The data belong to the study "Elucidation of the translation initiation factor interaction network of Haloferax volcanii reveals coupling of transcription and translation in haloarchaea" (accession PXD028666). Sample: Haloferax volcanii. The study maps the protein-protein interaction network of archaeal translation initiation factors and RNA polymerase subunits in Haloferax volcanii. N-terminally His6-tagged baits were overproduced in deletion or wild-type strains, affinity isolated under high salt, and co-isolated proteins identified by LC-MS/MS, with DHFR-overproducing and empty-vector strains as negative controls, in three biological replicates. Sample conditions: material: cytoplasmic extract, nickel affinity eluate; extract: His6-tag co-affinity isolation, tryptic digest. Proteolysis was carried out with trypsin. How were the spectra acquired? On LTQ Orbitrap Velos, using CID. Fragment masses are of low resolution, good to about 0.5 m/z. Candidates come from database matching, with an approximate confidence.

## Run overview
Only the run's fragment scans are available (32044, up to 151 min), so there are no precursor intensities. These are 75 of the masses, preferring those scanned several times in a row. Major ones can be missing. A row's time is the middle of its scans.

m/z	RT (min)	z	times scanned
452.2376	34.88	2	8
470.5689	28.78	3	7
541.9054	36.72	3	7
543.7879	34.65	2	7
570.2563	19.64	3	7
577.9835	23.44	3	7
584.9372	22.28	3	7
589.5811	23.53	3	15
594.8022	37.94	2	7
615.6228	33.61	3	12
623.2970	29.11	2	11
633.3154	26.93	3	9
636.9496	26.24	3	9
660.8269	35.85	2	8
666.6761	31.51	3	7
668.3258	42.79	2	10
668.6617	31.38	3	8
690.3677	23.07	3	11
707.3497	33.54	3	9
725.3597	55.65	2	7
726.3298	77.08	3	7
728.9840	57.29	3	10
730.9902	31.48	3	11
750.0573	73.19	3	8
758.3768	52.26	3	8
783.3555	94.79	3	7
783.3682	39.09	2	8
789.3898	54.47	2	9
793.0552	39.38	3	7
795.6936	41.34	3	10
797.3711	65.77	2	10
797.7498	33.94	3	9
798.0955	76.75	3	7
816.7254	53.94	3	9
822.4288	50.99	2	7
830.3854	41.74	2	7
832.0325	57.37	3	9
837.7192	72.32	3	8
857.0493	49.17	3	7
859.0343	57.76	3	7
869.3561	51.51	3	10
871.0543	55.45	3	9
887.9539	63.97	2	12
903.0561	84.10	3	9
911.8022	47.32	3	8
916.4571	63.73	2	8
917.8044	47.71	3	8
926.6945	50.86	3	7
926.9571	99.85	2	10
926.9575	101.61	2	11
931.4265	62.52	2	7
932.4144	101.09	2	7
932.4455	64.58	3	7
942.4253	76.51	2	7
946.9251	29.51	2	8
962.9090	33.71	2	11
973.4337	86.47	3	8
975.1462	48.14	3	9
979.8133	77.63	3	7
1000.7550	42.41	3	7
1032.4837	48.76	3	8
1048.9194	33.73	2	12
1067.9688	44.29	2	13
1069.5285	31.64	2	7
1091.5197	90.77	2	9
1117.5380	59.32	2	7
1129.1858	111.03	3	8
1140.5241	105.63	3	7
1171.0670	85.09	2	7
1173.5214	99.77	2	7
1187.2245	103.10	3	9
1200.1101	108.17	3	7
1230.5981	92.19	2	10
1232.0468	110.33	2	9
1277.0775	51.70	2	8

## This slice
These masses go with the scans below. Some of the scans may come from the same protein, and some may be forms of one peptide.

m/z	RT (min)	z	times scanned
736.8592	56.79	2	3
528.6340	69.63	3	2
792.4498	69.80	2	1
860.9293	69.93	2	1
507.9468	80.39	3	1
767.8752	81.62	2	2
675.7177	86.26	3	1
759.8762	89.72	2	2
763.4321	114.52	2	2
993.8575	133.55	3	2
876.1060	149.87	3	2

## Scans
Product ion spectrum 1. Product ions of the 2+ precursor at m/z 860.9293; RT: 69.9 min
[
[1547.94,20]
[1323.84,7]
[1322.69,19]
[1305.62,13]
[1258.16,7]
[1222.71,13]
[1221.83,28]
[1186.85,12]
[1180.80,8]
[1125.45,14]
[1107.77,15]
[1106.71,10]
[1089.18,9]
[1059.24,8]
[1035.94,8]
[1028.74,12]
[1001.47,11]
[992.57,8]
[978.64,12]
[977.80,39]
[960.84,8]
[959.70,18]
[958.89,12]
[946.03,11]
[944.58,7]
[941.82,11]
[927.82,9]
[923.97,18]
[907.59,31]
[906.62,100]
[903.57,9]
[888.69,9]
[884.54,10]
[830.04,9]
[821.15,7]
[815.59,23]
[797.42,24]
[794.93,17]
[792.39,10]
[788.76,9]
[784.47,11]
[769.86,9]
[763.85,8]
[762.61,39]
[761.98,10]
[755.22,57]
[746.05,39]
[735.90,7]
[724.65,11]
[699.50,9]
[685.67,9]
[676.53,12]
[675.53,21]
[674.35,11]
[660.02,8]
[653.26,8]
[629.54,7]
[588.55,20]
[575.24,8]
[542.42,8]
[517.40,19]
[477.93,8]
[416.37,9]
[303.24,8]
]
Interpreted peaks:
906.62,y9
755.22,y14++
977.80,y10
746.05,y14-H2O++
762.61,y7
907.59,y9 13C
1221.83,y12
797.42,b7-H2O
815.59,b7
675.53,y6
588.55,y5
517.40,y4
1322.69,y13
959.70,b9
1222.71,y12 13C
1305.62,b13 or y13-NH3
1186.85,b12-H2O
1028.74,b10-H2O
676.53,y6 13C
978.64,y10 13C
1106.71,y11
888.69,y9-H2O
416.37,y3
960.84,b9 13C
303.24,y2
1323.84,y13 13C
Ranked matches:
1. LVWTDEAGSSSATLQR	0.90
2. IVWTDEAGSSSATLQR	0.05

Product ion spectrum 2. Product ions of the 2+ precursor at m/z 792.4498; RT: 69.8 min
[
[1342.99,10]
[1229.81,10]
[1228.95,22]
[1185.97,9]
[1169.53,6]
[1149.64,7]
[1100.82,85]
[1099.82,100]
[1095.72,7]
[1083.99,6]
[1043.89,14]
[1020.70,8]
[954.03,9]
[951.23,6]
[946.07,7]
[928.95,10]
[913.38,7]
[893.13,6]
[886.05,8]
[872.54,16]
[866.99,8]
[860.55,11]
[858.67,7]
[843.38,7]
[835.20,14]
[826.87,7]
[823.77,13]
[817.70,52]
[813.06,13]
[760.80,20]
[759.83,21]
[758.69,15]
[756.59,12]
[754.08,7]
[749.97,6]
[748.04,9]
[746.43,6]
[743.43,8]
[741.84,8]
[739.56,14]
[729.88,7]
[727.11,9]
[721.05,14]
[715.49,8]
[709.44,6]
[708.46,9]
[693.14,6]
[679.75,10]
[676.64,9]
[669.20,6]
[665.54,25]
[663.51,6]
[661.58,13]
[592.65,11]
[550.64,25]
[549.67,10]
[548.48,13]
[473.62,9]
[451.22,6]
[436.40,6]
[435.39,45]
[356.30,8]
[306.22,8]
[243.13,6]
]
Interpreted peaks:
1099.82,y10
1100.82,y10 13C
817.70,y7
435.39,y3
550.64,y10++
1228.95,y11
739.56,a7
661.58,y5
548.48,y4
473.62,y8++
356.30,b3
243.13,b2
436.40,y3 13C
Ranked matches:
1. NQIEPGKGVLIPYR	0.99

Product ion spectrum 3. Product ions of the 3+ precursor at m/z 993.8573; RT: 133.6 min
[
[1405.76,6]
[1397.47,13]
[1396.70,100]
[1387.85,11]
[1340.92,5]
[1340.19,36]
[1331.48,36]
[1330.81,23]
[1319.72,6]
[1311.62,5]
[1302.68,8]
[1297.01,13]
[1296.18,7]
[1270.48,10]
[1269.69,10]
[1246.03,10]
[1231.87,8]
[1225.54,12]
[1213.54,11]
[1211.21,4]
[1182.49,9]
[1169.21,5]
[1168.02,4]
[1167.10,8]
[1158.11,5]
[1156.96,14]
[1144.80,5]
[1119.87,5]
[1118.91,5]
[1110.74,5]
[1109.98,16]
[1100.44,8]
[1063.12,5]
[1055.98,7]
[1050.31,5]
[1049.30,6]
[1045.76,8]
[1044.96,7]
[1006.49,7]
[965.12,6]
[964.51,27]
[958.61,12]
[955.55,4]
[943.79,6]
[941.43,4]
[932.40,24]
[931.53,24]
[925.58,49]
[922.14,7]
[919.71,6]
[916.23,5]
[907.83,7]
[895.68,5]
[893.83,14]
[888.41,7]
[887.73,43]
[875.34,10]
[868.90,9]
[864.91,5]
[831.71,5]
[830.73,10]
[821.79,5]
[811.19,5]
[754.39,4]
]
Interpreted peaks:
1396.70,b25++
1330.81,b24-H2O++
1109.98,b20++
893.83,b24+++
1156.96,y20++
1213.54,y11-H2O or y21++
875.34,b16++
1269.69,y22++
1167.10,b21++
1296.18,b23++
754.39,b14++
Ranked matches:
1. AVGDVILINDVIERLKNPEEDEESLVA	0.99

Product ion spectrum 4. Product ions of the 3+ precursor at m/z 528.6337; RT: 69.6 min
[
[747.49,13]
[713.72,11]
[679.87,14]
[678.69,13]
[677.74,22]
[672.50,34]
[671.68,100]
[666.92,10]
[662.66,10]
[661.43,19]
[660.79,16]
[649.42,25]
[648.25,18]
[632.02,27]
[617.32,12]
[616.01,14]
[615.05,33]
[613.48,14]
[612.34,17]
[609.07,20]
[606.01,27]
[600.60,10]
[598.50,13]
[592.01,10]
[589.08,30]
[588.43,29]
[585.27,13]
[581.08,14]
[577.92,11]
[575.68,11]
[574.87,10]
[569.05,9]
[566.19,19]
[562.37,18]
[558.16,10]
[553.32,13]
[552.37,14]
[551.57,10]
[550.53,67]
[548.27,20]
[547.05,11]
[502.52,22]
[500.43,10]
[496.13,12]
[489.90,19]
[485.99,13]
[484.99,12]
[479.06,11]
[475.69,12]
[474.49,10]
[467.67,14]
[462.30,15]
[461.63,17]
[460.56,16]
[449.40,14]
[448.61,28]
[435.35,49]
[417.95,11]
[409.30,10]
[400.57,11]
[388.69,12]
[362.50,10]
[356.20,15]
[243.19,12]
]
Same neutral mass as scan 2, in a different charge state and at about the same time. Recurring here: that scan's b2, b3, y3, y4, y5 and y10++.
Interpreted peaks:
671.68,y12++
550.53,y10++
435.35,y3
615.05,y11++
548.27,y4
661.43,y5
462.30,b9++
356.20,b3
243.19,b2
409.30,y7++
Ranked matches:
1. NQIEPGKGVLIPYR	0.99

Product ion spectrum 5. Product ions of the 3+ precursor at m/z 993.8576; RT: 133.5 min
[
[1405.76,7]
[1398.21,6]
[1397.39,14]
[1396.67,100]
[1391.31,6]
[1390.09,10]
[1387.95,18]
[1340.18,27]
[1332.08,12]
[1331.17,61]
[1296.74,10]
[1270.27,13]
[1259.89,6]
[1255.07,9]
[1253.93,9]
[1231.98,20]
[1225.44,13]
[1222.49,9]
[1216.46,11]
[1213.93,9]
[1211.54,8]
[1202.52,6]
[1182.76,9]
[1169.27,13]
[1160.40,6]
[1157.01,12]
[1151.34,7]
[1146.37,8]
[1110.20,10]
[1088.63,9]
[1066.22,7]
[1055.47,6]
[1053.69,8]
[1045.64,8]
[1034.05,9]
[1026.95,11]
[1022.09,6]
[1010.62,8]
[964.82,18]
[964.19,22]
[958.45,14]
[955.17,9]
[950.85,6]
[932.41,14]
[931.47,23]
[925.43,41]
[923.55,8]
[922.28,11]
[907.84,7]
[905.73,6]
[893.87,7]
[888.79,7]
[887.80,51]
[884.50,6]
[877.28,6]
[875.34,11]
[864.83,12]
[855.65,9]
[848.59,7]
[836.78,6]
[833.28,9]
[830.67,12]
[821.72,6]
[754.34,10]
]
Same precursor as scan 3 and at about the same time. Shared peaks include scan 3's b14++, b16++ and b25++.
Interpreted peaks:
1396.67,b25++
1331.17,b24-H2O++ or b24-NH3++
1231.98,b22++
875.34,b16++
754.34,b14++
1010.62,b10
Ranked matches:
1. AVGDVILINDVIERLKNPEEDEESLVA	0.90

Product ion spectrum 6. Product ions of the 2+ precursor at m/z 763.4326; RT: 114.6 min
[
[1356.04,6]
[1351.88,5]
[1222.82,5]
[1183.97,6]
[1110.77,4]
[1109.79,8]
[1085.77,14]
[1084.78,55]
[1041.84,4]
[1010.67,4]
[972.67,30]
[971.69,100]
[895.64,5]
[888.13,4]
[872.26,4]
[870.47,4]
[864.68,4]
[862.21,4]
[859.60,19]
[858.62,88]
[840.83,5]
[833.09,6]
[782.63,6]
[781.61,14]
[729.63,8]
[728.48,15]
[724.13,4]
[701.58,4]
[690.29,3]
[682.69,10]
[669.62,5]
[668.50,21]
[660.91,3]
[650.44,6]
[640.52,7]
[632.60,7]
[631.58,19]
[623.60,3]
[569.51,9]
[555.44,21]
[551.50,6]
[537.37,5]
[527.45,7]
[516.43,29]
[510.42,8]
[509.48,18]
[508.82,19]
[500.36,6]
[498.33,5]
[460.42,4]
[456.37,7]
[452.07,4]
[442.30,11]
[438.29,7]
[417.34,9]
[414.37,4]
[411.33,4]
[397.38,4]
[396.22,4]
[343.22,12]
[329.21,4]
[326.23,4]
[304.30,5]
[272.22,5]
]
Interpreted peaks:
971.69,y8
858.62,y7
1084.78,y9
972.67,y8 13C
516.43,y4
668.50,b7
555.44,b6
631.58,y5
859.60,y7 13C
1085.77,y9 13C
781.61,b8
343.22,b4
442.30,b5
417.34,y3
1109.79,b11
640.52,a7
527.45,a6
632.60,y5 13C
782.63,b8 13C
537.37,b6-H2O
304.30,y2
895.64,b9
498.33,y4-H2O
669.62,b7 13C
1351.88,b13
1222.82,b12
1110.77,b11 13C
1010.67,b10
414.37,a5
Ranked matches:
1. AVGDVILINDVIER	0.99

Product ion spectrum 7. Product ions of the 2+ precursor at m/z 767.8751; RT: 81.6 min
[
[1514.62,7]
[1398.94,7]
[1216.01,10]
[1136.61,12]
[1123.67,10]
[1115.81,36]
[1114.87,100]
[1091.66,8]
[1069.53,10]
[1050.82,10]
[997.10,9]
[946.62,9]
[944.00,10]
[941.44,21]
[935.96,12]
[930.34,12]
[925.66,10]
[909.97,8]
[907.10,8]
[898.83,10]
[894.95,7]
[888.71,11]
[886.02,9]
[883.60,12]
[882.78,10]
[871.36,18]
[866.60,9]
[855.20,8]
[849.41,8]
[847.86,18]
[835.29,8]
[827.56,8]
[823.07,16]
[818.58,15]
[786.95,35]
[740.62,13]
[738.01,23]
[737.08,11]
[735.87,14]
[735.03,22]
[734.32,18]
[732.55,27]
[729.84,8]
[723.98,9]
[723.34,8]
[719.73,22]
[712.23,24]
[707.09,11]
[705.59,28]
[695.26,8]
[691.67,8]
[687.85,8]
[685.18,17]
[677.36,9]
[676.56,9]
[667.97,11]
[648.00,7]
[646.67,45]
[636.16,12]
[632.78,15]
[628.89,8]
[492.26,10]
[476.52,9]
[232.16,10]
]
Interpreted peaks:
1114.87,y10
646.67,y6
1115.81,y10 13C
871.36,b8-H2O
888.71,y8
232.16,y2
1091.66,b10
Ranked matches:
1. M[Oxidation]DGTPEEITTLVGR	0.90

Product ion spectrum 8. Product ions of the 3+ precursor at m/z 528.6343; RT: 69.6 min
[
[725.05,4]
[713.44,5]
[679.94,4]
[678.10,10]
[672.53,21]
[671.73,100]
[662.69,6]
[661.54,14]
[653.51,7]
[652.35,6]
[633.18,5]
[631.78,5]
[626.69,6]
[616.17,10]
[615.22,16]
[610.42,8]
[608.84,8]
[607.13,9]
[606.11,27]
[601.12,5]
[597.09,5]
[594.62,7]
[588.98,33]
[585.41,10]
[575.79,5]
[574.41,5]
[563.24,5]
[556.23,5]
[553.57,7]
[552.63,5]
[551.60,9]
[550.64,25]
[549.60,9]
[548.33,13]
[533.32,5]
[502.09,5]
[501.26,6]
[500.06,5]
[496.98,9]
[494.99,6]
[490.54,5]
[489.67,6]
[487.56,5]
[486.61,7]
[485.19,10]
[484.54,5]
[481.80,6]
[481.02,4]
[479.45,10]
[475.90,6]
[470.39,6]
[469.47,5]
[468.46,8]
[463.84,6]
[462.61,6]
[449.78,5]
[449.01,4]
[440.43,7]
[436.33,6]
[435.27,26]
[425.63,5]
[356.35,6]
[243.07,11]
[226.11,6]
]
Same precursor as scan 4 and at about the same time. Shared peaks include that scan's b2, y3, y4, y5, y10++ and y12++.
Interpreted peaks:
671.73,y12++
435.27,y3
550.64,y10++
661.54,y5
548.33,y4
243.07,b2
485.19,b4
436.33,y3 13C
226.11,b2-NH3
662.69,y5 13C
Ranked matches:
1. NQIEPGKGVLIPYR	0.99

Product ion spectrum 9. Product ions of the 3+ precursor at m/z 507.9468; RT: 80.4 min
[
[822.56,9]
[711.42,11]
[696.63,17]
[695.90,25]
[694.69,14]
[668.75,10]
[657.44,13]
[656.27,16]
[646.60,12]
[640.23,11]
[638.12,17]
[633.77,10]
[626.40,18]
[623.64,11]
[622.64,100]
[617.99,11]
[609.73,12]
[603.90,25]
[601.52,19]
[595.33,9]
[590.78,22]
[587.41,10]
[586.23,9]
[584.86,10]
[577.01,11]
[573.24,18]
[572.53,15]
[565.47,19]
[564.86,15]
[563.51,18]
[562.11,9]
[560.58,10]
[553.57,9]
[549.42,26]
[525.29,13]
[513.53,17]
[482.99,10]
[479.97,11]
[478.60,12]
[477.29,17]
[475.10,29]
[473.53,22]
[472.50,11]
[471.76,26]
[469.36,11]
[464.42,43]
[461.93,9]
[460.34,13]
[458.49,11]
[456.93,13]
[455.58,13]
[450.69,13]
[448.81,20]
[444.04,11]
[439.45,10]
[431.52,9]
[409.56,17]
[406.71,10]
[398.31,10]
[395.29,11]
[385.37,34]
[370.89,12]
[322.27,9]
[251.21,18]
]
Interpreted peaks:
622.64,y10++
464.42,y11+++
385.37,y3
251.21,a2
513.53,y4
Ranked matches:
1. MFDKSTWIKLPR	0.99

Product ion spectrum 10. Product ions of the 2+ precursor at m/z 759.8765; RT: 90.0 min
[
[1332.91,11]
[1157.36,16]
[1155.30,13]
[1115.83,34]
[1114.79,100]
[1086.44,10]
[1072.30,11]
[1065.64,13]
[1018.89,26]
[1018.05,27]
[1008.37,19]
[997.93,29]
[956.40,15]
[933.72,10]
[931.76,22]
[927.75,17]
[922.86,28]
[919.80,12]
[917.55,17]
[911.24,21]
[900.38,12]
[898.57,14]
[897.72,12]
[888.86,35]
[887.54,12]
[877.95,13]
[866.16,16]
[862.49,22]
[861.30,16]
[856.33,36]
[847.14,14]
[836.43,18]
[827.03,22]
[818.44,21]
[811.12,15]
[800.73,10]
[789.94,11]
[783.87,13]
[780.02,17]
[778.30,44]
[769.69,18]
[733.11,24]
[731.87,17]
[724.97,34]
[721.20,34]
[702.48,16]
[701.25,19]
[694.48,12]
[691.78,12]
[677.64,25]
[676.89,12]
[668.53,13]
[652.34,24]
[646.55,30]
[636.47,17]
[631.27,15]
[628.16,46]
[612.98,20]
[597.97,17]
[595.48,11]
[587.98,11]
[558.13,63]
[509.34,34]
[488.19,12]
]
Relative to scan 7, the neutral mass is about 16.00 Da lighter. The peaks in common include scan 7's y6, y8 and y10.
Interpreted peaks:
1114.79,y10
558.13,y10++
888.86,y8
509.34,y9++
1115.83,y10 13C
646.55,y6
631.27,b6
Ranked matches:
1. MDGTPEEITTLVGR	0.90

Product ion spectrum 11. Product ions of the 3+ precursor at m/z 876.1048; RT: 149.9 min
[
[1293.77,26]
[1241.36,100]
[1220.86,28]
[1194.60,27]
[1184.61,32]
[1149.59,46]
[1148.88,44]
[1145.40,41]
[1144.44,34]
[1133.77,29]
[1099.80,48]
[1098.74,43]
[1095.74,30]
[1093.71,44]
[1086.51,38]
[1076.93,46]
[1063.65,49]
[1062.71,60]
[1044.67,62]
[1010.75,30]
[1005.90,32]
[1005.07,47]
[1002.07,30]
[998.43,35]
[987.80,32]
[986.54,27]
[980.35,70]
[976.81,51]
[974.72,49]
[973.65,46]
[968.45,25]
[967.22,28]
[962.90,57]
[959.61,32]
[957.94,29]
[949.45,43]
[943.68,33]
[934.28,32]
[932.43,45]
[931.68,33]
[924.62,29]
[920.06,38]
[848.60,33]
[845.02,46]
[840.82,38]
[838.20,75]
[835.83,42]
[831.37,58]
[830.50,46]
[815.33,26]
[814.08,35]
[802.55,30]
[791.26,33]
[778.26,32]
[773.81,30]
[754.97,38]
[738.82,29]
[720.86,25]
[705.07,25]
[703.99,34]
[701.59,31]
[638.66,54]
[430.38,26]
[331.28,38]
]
Interpreted peaks: no ion series assigned
Ranked matches: no reliable match

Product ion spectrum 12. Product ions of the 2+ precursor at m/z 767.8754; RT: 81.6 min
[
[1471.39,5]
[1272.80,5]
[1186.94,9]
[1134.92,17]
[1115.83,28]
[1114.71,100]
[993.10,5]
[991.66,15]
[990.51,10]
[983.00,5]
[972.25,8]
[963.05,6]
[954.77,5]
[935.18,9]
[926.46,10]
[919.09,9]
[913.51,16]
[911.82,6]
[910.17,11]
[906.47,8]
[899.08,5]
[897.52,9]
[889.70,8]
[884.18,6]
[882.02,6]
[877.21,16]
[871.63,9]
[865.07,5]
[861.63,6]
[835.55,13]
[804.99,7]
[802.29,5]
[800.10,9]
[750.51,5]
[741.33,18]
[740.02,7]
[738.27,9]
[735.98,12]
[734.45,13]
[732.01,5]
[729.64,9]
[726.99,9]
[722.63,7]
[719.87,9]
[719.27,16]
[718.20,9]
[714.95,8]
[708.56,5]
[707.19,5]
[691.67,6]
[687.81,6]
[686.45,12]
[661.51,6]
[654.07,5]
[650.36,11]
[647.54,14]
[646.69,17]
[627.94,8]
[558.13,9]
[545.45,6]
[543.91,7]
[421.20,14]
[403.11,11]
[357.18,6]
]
Interpreted peaks:
1114.71,y10
1115.83,y10 13C
421.20,b4
403.11,b4-H2O
990.51,b9
558.13,y10++
627.94,y12-H2O++
545.45,y5
1272.80,y12
Ranked matches:
1. M[Oxidation]DGTPEEITTLVGR	0.90

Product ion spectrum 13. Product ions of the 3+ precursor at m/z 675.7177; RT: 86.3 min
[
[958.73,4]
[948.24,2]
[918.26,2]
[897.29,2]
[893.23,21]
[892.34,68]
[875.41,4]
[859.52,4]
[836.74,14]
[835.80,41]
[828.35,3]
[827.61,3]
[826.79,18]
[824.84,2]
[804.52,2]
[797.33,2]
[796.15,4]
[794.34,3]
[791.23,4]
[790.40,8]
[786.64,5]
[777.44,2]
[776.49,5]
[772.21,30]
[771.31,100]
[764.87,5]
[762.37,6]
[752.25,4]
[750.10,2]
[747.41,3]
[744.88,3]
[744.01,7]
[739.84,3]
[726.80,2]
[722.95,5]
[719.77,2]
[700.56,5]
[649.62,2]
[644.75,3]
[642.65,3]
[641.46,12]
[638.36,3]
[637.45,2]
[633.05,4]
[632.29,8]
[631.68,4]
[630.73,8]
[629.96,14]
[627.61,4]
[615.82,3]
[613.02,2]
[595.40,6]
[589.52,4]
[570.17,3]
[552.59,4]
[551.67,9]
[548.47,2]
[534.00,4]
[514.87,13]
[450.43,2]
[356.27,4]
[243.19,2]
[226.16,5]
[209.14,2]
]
Against scan 2, the neutral mass is about 441.25 Da heavier. The peaks in common include scan 2's b2 and b3. Moved by the same mass, divided by the ion's charge: scan 2's y10++ to 771.31 (y13++ here).
Interpreted peaks:
771.31,y13++
892.34,y15++
835.80,y14++
826.79,y14-H2O++ or y14-NH3++
629.96,y10++
551.67,y8++ or y14-H2O+++
356.27,b3
243.19,b2
Ranked matches:
1. NQIEPGKGVLIPYRWVR	0.90

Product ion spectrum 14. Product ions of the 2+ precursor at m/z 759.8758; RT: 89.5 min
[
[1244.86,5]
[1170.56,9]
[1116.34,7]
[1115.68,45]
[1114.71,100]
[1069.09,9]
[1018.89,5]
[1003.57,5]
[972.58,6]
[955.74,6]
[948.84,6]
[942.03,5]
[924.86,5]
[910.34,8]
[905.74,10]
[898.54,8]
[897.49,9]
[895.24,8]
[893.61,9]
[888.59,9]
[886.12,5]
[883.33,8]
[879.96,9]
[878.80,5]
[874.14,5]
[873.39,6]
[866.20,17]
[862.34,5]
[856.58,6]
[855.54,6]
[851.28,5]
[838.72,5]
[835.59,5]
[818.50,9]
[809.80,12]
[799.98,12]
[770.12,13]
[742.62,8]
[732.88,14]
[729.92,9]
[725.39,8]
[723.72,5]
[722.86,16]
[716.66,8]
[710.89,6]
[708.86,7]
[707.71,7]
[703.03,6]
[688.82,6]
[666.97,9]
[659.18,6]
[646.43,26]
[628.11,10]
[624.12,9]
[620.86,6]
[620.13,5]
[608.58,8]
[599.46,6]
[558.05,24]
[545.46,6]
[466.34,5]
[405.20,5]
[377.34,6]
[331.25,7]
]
The same precursor as scan 10 and at about the same time. Recurring here: scan 10's y6, y8, y10 and y10++.
Interpreted peaks:
1114.71,y10
1115.68,y10 13C
646.43,y6
558.05,y10++
628.11,y12-H2O++
888.59,y8
1170.56,b11-H2O
608.58,y11++
331.25,y3
377.34,a4
545.46,y5
873.39,b8
855.54,b8-H2O
405.20,b4
Ranked matches:
1. MDGTPEEITTLVGR	0.90

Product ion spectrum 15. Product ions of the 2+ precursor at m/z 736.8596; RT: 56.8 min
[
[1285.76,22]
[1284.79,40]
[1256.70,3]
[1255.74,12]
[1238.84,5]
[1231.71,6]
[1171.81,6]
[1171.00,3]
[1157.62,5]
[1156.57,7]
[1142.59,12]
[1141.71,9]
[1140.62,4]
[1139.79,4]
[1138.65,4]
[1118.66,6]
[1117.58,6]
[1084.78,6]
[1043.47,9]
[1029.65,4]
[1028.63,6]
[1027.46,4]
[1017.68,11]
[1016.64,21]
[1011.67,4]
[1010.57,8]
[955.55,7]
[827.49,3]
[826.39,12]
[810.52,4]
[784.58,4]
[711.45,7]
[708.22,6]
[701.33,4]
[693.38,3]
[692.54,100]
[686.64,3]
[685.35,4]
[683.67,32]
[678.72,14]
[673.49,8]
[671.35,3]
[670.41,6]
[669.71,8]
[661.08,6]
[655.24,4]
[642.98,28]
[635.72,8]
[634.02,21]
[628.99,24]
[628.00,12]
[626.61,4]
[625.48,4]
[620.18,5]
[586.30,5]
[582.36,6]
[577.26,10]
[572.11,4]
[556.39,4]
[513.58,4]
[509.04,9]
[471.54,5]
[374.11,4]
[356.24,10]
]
Interpreted peaks:
692.54,b12++
1284.79,b11
683.67,b12-H2O++
642.98,b11++
1285.76,b11 13C
826.39,b7
356.24,b3
955.55,b8
711.45,b6
1231.71,y11
582.36,b5
1117.58,y10
827.49,b7 13C
Ranked matches:
1. LKNPEEDEESLVA	0.99

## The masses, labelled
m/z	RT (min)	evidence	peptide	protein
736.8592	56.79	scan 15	LKNPEEDEESLVA	PRC-barrel domain-containing protein (A0A558GE15)
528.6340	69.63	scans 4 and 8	NQIEPGKGVLIPYR	PRC-barrel domain-containing protein (A0A558GE15)
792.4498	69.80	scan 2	NQIEPGKGVLIPYR	PRC-barrel domain-containing protein (A0A558GE15)
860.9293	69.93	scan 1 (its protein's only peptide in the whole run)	LVWTDEAGSSSATLQR	Type IV pilin N-terminal domain-containing protein (A0A8T5CZW9) (rests on one peptide)
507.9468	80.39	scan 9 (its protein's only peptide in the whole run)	MFDKSTWIKLPR	egsA (rests on one peptide)
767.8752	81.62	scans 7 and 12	M[Oxidation]DGTPEEITTLVGR	PRC-barrel domain-containing protein (A0A558GE15)
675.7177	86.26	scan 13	NQIEPGKGVLIPYRWVR	PRC-barrel domain-containing protein (A0A558GE15)
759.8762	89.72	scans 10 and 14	MDGTPEEITTLVGR	PRC-barrel domain-containing protein (A0A558GE15)
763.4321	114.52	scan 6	AVGDVILINDVIER	PRC-barrel domain-containing protein (A0A558GE15)
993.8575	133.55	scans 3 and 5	AVGDVILINDVIERLKNPEEDEESLVA	PRC-barrel domain-containing protein (A0A558GE15)
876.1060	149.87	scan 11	unknown	-

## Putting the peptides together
- Scans 2, 3, 4, 5, 6, 7, 8, 10, 12, 13, 14 and 15: 6 peptides of PRC-barrel domain-containing protein (FQA18_03275, A0A558GE15). These scans cover residues 1-14 and 54-97 of its 97 residues.